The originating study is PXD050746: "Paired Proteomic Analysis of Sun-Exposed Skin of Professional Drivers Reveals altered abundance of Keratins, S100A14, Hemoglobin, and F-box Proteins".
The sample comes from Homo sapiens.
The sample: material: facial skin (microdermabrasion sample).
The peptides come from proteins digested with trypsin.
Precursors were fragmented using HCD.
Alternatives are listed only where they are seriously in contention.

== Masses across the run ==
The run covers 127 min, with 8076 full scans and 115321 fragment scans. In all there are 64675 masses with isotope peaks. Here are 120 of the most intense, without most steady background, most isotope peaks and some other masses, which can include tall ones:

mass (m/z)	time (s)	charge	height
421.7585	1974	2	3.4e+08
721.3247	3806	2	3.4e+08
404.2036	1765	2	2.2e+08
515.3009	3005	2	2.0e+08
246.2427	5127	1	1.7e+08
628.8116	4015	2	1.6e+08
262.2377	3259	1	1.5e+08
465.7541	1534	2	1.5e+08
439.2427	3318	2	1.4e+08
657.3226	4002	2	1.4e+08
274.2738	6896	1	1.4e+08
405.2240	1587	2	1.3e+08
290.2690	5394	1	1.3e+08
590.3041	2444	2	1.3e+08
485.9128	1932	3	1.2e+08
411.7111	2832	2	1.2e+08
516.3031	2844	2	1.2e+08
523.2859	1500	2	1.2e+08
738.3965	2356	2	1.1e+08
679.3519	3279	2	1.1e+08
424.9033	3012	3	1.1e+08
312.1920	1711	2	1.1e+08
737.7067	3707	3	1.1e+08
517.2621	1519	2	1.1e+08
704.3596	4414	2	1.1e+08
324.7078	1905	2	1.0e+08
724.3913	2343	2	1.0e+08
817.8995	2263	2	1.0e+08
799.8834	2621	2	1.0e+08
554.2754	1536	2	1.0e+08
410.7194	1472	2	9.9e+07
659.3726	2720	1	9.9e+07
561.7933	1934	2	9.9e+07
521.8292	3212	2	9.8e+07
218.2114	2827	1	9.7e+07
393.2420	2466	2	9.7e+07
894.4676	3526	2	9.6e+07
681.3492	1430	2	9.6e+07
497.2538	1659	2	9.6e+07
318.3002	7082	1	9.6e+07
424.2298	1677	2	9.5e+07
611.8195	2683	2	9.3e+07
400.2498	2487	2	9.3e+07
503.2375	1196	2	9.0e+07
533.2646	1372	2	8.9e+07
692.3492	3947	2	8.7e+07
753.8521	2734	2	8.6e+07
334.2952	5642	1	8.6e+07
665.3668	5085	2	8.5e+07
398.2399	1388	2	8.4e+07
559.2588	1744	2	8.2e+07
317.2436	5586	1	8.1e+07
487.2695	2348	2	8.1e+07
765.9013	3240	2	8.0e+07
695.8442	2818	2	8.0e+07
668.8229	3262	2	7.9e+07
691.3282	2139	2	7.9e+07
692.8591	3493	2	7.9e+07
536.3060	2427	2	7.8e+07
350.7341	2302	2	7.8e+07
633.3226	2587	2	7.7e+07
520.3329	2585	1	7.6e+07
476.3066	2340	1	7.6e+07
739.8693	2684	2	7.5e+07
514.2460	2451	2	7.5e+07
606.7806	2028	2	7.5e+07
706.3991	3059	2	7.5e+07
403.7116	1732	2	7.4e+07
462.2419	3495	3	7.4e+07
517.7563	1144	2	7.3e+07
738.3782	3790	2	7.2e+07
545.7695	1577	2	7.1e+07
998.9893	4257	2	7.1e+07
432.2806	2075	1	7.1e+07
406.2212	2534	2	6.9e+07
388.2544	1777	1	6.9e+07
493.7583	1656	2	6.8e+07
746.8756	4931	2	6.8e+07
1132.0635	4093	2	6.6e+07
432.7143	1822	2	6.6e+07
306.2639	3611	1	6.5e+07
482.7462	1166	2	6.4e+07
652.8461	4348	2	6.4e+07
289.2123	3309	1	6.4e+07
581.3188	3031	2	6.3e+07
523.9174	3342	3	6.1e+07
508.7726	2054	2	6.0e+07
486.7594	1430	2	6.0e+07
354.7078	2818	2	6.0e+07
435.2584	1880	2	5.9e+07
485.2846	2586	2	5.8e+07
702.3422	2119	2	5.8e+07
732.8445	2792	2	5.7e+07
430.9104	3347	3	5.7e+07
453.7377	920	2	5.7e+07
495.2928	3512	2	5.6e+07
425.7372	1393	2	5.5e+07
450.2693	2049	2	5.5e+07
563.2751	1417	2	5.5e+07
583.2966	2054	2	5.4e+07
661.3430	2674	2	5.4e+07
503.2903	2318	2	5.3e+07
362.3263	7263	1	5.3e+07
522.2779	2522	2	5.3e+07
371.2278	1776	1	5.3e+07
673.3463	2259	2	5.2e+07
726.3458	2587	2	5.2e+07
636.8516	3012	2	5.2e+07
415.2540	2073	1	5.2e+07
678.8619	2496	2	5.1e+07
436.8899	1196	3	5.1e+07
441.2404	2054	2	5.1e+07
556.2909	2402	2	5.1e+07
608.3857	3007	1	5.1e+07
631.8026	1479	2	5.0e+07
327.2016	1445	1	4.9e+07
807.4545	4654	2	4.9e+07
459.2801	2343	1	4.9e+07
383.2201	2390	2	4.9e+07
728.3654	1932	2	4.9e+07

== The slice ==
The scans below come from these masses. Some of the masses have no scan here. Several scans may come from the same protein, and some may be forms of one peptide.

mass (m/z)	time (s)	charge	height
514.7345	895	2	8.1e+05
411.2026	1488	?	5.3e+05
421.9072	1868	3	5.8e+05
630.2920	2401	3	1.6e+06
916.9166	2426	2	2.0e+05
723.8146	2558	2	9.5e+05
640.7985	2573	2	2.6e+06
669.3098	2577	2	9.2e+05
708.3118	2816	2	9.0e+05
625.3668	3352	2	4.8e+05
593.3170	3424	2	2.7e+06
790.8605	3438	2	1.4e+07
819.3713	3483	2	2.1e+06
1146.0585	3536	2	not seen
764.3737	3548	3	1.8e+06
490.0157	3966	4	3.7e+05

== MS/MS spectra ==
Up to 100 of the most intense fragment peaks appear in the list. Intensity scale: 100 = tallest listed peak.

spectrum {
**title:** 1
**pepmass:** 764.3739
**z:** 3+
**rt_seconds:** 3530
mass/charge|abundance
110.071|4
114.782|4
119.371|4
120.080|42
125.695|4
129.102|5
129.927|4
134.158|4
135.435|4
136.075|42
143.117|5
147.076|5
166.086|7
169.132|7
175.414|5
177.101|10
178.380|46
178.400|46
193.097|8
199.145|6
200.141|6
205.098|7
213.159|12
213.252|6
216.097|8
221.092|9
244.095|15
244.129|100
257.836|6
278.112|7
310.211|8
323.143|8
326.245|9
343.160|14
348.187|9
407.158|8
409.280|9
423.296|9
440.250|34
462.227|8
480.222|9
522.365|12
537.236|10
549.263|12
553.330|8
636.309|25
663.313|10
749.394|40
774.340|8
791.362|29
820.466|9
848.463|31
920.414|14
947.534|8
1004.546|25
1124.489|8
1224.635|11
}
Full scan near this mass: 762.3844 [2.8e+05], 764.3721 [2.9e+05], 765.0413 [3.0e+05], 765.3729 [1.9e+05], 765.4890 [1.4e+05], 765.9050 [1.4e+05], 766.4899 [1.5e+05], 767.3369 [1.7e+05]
ID: NLDHGVLVVGYGFEGANSNNSK
Confidence: 99%
Alternative assignments: nothing close
Peak annotations: immonium H = 110.071, immonium F = 120.080, y1-H2O = 129.102, immonium Y = 136.075, y3-NH3²⁺ = 166.086, internal GF-CO = 177.101, internal GY-CO = 193.097, internal VV = 199.145, a2 = 200.141, internal GF = 205.098, internal VL = 213.159, internal GY = 221.092, internal GYG = 278.112, b3 = 343.160, y3 = 348.187, y4 = 462.227, b4 = 480.222, b5 = 537.236, y5 = 549.263, b6 = 636.309, y6 = 663.313, b7 = 749.394, y8-NH3 = 774.340, y8 = 791.362, a8 = 820.466, b8 = 848.463, y9 = 920.414, b9 = 947.534, b10 = 1004.546, y11 = 1124.489, b12 = 1224.635

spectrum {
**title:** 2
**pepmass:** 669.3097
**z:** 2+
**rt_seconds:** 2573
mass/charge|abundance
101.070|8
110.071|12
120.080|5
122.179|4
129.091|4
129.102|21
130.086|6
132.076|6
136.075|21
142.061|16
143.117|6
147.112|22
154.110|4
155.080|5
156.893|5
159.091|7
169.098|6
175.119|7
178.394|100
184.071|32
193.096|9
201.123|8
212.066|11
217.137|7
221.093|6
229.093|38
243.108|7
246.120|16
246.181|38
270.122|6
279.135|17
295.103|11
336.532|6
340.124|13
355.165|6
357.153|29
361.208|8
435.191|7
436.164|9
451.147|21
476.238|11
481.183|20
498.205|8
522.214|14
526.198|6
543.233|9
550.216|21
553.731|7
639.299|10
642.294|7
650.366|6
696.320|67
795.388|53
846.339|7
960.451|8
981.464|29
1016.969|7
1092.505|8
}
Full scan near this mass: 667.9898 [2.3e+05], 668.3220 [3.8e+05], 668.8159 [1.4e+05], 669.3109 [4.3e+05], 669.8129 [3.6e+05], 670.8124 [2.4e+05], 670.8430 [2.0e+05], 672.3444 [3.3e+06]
ID: (+57.02)-GNQWVGYDDVK
Confidence: 55%
Alternative assignments: nothing close
Peak annotations: immonium Q = 101.070, y1-H2O = 129.102, y1-NH3 = 130.086, immonium Y = 136.075, y1 = 147.112, immonium W = 159.091, internal GY-CO = 193.096, b2-NH3 = 212.066, internal GY = 221.093, b2 = 229.093, internal NQ = 243.108, y2 = 246.181, b3-NH3 = 340.124, b3 = 357.153, y3 = 361.208, internal VGYD = 435.191, internal GYDD = 451.147, y4 = 476.238, b4-NH3 = 526.198, b4 = 543.233, y5 = 639.299, b5 = 642.294, y6 = 696.320, y7 = 795.388, y8 = 981.464, y9-NH3 = 1092.505

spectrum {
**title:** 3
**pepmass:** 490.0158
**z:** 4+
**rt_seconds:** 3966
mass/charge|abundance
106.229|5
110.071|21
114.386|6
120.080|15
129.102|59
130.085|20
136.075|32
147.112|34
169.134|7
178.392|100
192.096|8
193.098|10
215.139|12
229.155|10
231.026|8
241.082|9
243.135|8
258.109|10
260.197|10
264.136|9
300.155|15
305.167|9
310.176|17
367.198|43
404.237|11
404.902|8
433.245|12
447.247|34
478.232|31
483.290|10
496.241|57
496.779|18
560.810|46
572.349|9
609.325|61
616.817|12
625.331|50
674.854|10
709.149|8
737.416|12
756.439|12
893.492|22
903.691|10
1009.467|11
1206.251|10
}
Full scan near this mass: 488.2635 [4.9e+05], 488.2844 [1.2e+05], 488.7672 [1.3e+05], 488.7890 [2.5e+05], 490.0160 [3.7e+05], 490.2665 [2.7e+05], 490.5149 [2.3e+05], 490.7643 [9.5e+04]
ID: MNHLIDIGVAGFRLDASK
Confidence: 35%
Alternative assignments: MNHLIDIGVAGFRIDASK, probability 35%
The I/L forms fit the peaks equally well.
Peak annotations (top candidate): immonium H = 110.071, immonium F = 120.080, y1-H2O = 129.102, y1-NH3 = 130.085, y1 = 147.112, internal LDA = 300.155, b5²⁺ = 305.167, y8²⁺ = 447.247, b4-H2O = 478.232, b4 = 496.241, y11²⁺ = 560.810, b5 = 609.325, y13²⁺ = 674.854, y8 = 893.492

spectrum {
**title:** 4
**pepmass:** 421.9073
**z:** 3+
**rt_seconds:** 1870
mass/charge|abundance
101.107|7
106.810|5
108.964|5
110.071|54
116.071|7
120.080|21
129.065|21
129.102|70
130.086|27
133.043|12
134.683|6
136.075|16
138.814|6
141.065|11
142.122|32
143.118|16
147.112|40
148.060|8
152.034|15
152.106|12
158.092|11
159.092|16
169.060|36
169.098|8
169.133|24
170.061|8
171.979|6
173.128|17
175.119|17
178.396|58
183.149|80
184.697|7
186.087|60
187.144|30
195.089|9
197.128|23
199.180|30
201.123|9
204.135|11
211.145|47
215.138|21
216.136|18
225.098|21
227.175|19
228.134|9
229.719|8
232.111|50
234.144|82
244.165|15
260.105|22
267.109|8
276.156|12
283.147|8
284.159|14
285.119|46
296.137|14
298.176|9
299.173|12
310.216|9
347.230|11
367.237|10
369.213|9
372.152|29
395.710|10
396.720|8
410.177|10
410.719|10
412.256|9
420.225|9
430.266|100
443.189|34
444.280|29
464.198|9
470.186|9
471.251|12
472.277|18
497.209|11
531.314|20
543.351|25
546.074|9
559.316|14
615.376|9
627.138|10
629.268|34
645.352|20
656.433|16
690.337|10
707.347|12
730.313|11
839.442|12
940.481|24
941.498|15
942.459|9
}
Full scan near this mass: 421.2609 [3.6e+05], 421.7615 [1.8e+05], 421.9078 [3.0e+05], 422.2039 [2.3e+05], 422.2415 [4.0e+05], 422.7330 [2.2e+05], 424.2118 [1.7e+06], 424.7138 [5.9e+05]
ID: PLITGHNSPLSK
Confidence: 99%
Alternative assignments: nothing close
Peak annotations: immonium K = 101.107, immonium H = 110.071, y1-H2O = 129.102, y1-NH3 = 130.086, y1 = 147.112, a2 = 183.149, b2 = 211.145, y2-H2O = 216.136, y2 = 234.144, internal TGH = 296.137, internal SPL = 298.176, y3 = 347.230, internal TGHN = 410.177, b8²⁺ = 410.719, y8²⁺ = 420.225, y4 = 444.280, y5 = 531.314, y6 = 645.352, y8 = 839.442, y9 = 940.481

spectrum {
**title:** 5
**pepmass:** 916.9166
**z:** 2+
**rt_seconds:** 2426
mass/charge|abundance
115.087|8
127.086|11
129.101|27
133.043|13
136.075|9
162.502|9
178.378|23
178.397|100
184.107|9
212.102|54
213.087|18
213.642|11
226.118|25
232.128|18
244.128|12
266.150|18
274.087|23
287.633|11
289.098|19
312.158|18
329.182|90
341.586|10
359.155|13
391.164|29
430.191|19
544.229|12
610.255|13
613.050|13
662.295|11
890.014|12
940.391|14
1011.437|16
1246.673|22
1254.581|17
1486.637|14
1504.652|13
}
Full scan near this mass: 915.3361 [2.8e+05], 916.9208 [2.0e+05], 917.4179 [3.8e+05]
ID: DKN(+0.98)NHC(+57.02)GIATAASYPNV
Confidence: 70%
Alternative assignments: DKNN(+0.98)HC(+57.02)GIATAASYPNV, probability 20%
Too few site-determining ions to place the modification firmly.
Peak annotations (top candidate): immonium C(cam) = 133.043, immonium Y = 136.075, b2-H2O = 226.118, y2 = 232.128, b2 = 244.128, y3-NH3 = 312.158, y3 = 329.182, b3 = 359.155, b5 = 610.255, b13-H2O²⁺ = 662.295, b8 = 940.391, b9 = 1011.437, b14-H2O = 1486.637, b14 = 1504.652

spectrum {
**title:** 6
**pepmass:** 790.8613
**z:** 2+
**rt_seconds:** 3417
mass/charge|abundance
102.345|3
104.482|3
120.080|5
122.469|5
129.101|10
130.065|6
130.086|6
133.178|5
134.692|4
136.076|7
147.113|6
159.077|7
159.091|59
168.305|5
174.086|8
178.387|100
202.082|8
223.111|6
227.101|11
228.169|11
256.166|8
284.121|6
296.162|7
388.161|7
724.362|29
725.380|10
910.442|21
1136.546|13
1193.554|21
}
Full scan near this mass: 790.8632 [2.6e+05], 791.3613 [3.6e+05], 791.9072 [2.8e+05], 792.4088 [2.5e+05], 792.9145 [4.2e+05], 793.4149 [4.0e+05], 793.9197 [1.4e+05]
ID: NSWGPEWGSNGYVK
Confidence: 90%
Alternative assignments: nothing close
Peak annotations: y1-H2O = 129.101, y1-NH3 = 130.086, immonium Y = 136.076, y1 = 147.113, immonium W = 159.091, a2 = 174.086, b2 = 202.082, internal PE = 227.101, y2-H2O = 228.169, b3 = 388.161, y7 = 724.362, y8 = 910.442, y11 = 1193.554

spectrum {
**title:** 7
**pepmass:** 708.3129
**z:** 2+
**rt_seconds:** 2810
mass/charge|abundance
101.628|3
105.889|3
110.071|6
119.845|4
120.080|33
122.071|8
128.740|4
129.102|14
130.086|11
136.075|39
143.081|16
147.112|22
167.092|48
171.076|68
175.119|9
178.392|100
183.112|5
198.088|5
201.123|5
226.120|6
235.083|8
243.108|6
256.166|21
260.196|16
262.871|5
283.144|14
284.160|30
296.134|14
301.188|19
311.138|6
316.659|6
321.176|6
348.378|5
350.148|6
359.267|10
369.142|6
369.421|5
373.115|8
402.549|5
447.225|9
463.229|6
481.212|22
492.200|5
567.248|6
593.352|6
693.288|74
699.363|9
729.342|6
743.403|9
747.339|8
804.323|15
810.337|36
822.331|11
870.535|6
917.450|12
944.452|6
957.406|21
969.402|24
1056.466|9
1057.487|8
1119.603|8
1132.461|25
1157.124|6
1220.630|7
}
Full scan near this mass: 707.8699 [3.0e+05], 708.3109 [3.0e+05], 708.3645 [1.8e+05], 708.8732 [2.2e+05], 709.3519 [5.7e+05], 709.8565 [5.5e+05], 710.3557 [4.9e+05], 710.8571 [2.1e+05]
ID: (+26.02)-SGIYFEPDC(+57.02)SSK
Confidence: 80%
Alternative assignments: nothing close
Peak annotations: immonium F = 120.080, y1-H2O = 129.102, y1-NH3 = 130.086, immonium Y = 136.075, a2 = 143.081, y1 = 147.112, b2 = 171.076, a3 = 256.166, internal YF-CO = 283.144, b3 = 284.160, internal YF = 311.138, y3 = 321.176, internal PDC(+57.02) = 373.115, b4 = 447.225, y4 = 481.212, y6 = 693.288, y7-H2O = 804.323, y7 = 822.331, y8 = 969.402, y9 = 1132.461

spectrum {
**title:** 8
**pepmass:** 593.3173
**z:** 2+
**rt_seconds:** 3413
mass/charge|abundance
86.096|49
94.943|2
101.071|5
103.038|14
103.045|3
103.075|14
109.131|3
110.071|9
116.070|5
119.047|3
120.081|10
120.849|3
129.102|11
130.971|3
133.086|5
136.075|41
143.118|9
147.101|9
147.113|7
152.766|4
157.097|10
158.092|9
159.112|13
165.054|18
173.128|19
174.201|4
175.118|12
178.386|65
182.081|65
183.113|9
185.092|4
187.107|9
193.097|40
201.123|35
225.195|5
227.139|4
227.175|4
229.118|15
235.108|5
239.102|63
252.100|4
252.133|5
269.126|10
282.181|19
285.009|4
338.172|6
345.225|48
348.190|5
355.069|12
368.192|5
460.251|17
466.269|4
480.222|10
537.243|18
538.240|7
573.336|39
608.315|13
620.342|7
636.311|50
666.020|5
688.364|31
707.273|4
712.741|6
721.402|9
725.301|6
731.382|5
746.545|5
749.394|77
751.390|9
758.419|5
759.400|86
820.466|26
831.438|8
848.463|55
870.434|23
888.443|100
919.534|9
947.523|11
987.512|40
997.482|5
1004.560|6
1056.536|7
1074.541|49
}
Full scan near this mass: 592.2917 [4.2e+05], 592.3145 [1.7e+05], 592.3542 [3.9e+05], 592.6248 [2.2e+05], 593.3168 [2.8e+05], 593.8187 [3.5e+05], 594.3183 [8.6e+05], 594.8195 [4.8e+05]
Compared with scan 1, this peptide measures about 1105.48 Da lighter. Shared peaks include that scan's b4, b5, b6, b7, b8, b9 and b10.
ID: NLDHGVLVVGY
Confidence: 99%
Alternative assignments: nothing close
Peak annotations: immonium L/I = 86.096, immonium H = 110.071, immonium Y = 136.075, y1 = 182.081, y2 = 239.102, b5²⁺ = 269.126, y3 = 338.172, b4 = 480.222, b5 = 537.243, a6 = 608.315, b6 = 636.311, a7 = 721.402, b7-H2O = 731.382, b7 = 749.394, a8 = 820.466, b8-NH3 = 831.438, b8 = 848.463, a9 = 919.534, b9 = 947.523, b10-NH3 = 987.512, b10 = 1004.560

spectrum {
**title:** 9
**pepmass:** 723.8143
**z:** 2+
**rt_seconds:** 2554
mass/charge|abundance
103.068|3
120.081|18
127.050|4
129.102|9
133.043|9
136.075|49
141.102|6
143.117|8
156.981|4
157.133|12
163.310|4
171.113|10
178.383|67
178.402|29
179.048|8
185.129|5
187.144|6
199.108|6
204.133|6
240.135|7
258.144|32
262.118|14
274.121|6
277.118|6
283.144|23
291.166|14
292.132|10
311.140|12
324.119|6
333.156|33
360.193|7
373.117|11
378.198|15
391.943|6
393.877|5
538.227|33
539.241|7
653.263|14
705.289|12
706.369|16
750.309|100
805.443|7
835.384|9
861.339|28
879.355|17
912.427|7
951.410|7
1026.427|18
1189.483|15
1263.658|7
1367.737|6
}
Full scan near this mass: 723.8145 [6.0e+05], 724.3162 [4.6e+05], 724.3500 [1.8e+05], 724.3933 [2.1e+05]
ID: unknown

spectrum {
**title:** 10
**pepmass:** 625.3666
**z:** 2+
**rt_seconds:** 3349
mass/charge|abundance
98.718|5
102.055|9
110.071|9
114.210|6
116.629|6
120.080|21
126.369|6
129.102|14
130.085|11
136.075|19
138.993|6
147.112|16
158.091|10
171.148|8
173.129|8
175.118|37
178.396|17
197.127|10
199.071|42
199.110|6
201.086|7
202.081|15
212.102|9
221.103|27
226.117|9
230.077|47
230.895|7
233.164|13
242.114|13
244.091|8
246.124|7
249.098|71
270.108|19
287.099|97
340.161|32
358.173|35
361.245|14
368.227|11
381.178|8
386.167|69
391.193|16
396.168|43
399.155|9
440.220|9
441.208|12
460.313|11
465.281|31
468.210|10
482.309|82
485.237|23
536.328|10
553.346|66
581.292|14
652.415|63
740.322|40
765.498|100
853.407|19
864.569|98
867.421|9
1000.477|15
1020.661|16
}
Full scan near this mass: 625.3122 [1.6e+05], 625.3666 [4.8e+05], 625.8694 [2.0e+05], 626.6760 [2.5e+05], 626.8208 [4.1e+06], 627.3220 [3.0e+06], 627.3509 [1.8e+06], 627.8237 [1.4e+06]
ID: (+57.02)-GDGVVLVAPPLR
Confidence: 70%
Alternative assignments: nothing close
Peak annotations: y1-NH3 = 158.091, y1 = 175.118, a2 = 202.081, b2 = 230.077, b3 = 287.099, a4 = 358.173, y3-NH3 = 368.227, b4 = 386.167, y4-NH3 = 465.281, y4 = 482.309, b5 = 485.237, y5 = 553.346, y6 = 652.415, y7 = 765.498, y8 = 864.569, y10 = 1020.661

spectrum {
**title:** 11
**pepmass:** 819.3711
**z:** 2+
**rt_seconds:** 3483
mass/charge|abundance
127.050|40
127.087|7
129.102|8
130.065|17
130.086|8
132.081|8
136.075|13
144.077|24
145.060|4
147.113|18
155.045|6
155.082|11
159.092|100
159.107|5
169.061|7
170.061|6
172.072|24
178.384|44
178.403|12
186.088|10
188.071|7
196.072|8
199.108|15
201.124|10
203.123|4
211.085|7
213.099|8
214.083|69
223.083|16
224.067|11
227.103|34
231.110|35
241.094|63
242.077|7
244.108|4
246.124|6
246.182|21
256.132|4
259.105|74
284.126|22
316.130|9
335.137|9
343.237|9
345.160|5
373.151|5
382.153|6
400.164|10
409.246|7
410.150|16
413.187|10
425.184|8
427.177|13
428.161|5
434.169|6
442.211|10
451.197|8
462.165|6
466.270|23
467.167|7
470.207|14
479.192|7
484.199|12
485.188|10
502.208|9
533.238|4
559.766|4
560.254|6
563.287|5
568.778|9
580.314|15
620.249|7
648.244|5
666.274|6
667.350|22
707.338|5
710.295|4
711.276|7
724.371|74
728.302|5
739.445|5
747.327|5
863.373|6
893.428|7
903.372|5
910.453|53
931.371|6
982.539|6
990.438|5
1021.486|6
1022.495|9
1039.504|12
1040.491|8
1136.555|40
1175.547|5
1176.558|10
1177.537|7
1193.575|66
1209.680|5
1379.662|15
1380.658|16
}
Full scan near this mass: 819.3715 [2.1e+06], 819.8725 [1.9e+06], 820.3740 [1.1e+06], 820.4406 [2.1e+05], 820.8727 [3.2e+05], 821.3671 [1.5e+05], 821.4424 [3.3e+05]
Against scan 6, this peptide measures about 57.02 Da heavier. The peaks in common include scan 6's y1, y7, y8 and y11. Moved by the same mass: scan 6's b2 to 259.105.
ID: (+57.02)-NSWGPEWGSNGYVK
Confidence: 80%
Alternative assignments: nothing close
Peak annotations: internal GS-H2O = 127.050, internal GP-CO = 127.087, y1-H2O = 129.102, y1-NH3 = 130.086, immonium Y = 136.075, a1 = 144.077, internal GS = 145.060, y1 = 147.113, internal GP = 155.082, immonium W = 159.092, b1 = 172.072, internal PE-CO = 199.108, internal PE = 227.103, a2 = 231.110, b2-H2O = 241.094, b2-NH3 = 242.077, internal WG = 244.108, y2 = 246.182, b2 = 259.105, internal GPE = 284.126, internal EW = 316.130, internal NGY = 335.137, internal EWG = 373.151, y3 = 409.246, internal PEW = 413.187, b3-H2O = 427.177, b3-NH3 = 428.161, y4 = 466.270, internal WGPE = 470.207, b4-H2O = 484.199, b4-NH3 = 485.188, b4 = 502.208, y10-H2O²⁺ = 559.766, y10-NH3²⁺ = 560.254, y5-NH3 = 563.287, y10²⁺ = 568.778, y5 = 580.314, y6 = 667.350, y7-NH3 = 707.338, b6-H2O = 710.295, b6-NH3 = 711.276, y7 = 724.371, b6 = 728.302, y8-NH3 = 893.428, y8 = 910.453, y9-H2O = 1021.486, y9 = 1039.504, y10 = 1136.555, y11-H2O = 1175.547, y11-NH3 = 1176.558, y11 = 1193.575, y12 = 1379.662, y12 M+1 = 1380.658

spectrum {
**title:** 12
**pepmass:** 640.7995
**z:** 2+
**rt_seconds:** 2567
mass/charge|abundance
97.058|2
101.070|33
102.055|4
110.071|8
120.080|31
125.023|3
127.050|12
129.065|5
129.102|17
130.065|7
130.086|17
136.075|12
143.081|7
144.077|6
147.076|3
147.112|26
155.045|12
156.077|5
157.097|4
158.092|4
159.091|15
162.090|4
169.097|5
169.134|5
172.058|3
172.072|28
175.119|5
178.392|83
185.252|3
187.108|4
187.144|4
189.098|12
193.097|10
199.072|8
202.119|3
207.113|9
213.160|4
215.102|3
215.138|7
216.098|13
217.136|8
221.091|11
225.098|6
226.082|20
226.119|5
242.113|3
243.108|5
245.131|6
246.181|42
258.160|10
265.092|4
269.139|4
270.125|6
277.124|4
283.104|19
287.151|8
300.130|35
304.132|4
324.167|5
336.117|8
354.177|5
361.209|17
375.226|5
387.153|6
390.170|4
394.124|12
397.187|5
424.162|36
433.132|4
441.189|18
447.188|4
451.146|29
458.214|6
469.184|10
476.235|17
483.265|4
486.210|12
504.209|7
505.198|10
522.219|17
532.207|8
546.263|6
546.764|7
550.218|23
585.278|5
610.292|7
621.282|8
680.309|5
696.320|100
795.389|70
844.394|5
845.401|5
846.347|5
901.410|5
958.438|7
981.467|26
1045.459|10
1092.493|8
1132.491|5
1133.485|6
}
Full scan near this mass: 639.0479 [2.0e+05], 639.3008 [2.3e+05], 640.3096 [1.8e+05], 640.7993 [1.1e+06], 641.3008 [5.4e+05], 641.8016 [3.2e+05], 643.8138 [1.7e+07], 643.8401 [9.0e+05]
ID: GNQWVGYDDVK
Confidence: 99%
Alternative assignments: nothing close
Peak annotations: immonium Q = 101.070, y1-H2O = 129.102, y1-NH3 = 130.086, immonium Y = 136.075, a2 = 144.077, y1 = 147.112, b2-NH3 = 155.045, internal VG = 157.097, immonium W = 159.091, b2 = 172.072, internal DV-CO = 187.108, internal GY-CO = 193.097, internal DV = 215.102, internal GY = 221.091, internal NQ = 243.108, y2 = 246.181, b3-NH3 = 283.104, b3 = 300.130, internal GYD = 336.117, y3 = 361.209, internal YDD = 394.124, internal GYDD = 451.146, a4 = 458.214, b4-NH3 = 469.184, y4 = 476.235, b4 = 486.210, y9-H2O²⁺ = 546.263, y9-H2O²⁺ M+1 = 546.764, b5 = 585.278, y5-H2O = 621.282, y6 = 696.320, y7 = 795.389, y8 = 981.467, y9-NH3 = 1092.493

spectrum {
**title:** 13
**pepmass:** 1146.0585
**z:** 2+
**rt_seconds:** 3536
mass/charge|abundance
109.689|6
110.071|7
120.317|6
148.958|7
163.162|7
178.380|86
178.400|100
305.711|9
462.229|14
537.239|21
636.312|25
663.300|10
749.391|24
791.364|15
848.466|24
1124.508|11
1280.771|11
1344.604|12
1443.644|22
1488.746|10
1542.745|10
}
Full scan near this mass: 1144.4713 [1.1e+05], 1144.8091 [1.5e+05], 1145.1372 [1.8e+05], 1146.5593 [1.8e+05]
Same neutral mass as scan 1, at another charge and at about the same time. Recurring here: that scan's b5, b6, b7, b8, y4, y6, y8 and y11.
ID: NLDHGVLVVGYGFEGANSNNSK
Confidence: 90%
Alternative assignments: nothing close
Peak annotations: immonium H = 110.071, y4 = 462.229, b5 = 537.239, b6 = 636.312, y6 = 663.300, b7 = 749.391, y8 = 791.364, b8 = 848.466, y11 = 1124.508, y13 = 1344.604, y14 = 1443.644, y15 = 1542.745

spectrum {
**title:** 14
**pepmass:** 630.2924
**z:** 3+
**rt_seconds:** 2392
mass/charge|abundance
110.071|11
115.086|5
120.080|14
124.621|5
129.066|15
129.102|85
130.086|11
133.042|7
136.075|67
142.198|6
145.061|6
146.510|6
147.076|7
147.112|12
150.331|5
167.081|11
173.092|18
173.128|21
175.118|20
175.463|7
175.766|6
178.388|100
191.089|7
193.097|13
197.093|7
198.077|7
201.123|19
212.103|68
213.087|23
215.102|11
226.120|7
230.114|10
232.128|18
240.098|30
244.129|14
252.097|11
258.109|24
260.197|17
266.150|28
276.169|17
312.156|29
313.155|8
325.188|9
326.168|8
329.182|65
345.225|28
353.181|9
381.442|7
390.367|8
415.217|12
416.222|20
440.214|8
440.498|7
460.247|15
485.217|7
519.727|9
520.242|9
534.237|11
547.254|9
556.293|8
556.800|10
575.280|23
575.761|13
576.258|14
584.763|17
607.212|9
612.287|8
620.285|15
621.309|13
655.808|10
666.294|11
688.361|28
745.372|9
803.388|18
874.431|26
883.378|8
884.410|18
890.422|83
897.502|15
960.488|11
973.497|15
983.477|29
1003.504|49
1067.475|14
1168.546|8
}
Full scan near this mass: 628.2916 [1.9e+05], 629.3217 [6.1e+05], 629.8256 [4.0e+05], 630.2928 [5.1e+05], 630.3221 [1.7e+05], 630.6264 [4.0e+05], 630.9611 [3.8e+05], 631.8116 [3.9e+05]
ID: DKNNH(+57.02)C(+57.02)GIATAASYPNV
Confidence: 65%
Alternative assignments: nothing close
Peak annotations: immonium H = 110.071, immonium C(cam) = 133.042, immonium Y = 136.075, internal AAS-H2O = 212.103, y2-NH3 = 215.102, b2-H2O = 226.120, internal AAS = 230.114, y2 = 232.128, b2 = 244.129, y3-NH3 = 312.156, y3 = 329.182, b9²⁺ = 534.237, b10-H2O²⁺ = 575.761, b10-NH3²⁺ = 576.258, b10²⁺ = 584.763, b11²⁺ = 620.285, b12²⁺ = 655.808, b5 = 666.294, b9 = 1067.475

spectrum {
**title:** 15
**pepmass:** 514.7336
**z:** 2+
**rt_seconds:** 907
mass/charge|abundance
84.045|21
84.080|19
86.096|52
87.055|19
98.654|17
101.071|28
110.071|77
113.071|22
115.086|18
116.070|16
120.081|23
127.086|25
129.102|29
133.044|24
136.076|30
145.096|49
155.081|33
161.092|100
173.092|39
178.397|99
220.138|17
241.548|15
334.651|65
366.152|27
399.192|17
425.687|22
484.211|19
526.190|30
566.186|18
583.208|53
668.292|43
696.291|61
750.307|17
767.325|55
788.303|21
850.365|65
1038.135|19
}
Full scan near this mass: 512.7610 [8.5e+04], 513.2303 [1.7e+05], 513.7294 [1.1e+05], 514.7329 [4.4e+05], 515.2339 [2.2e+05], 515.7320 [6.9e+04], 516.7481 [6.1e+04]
ID: NNHC(+57.02)GIATAA
Confidence: 99%
Alternative assignments: nothing close
Peak annotations: immonium L/I = 86.096, a1 = 87.055, immonium H = 110.071, immonium C(cam) = 133.044, internal AT-CO = 145.096, internal AT-H2O = 155.081, y2 = 161.092, internal AT = 173.092, b3 = 366.152, b8-H2O²⁺ = 425.687, b4 = 526.190, b5-NH3 = 566.186, b5 = 583.208, a6 = 668.292, b6 = 696.291, b7-NH3 = 750.307, b7 = 767.325, b8-H2O = 850.365

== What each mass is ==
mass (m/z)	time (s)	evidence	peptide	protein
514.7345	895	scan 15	NNHC(+57.02)GIATAA	CTSV
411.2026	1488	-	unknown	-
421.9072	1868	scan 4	PLITGHNSPLSK	CHI3L2
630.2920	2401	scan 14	DKNNH(+57.02)C(+57.02)GIATAASYPNV (uncertain)	CTSV, if the peptide is right
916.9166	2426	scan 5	DKN(+0.98)NHC(+57.02)GIATAASYPNV (site uncertain)	CTSV
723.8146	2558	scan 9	unknown	-
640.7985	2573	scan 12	GNQWVGYDDVK	CHI3L2
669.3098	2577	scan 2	(+57.02)-GNQWVGYDDVK (uncertain)	CHI3L2, if the peptide is right
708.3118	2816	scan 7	(+26.02)-SGIYFEPDC(+57.02)SSK (uncertain)	CTSV, if the peptide is right
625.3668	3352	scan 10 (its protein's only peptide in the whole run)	(+57.02)-GDGVVLVAPPLR (uncertain)	LSM3, if the peptide is right (rests on one peptide)
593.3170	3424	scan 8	NLDHGVLVVGY	CTSV
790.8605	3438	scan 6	NSWGPEWGSNGYVK	CTSV
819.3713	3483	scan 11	(+57.02)-NSWGPEWGSNGYVK (uncertain)	CTSV, if the peptide is right
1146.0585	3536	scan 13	NLDHGVLVVGYGFEGANSNNSK	CTSV
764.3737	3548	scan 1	NLDHGVLVVGYGFEGANSNNSK	CTSV
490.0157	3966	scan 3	MNHLIDIGVAGFRLDASK (only a guess)	AMY1A (or a close relative), if the peptide is right

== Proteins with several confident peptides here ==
- Scans 1, 5, 6, 8, 13 and 15: 5 peptides of Cathepsin L2 (CTSV, O60911). These scans cover residues 274-295, 301-314 and 318-334 of its 334 residues. Scans 7, 11 and 14 may belong here too.
- Scans 4 and 12: 2 peptides of Chitinase-3-like protein 2 (CHI3L2, Q15782). These scans cover residues 221-232 and 330-340 of its 390 residues. Scan 2 may belong here too.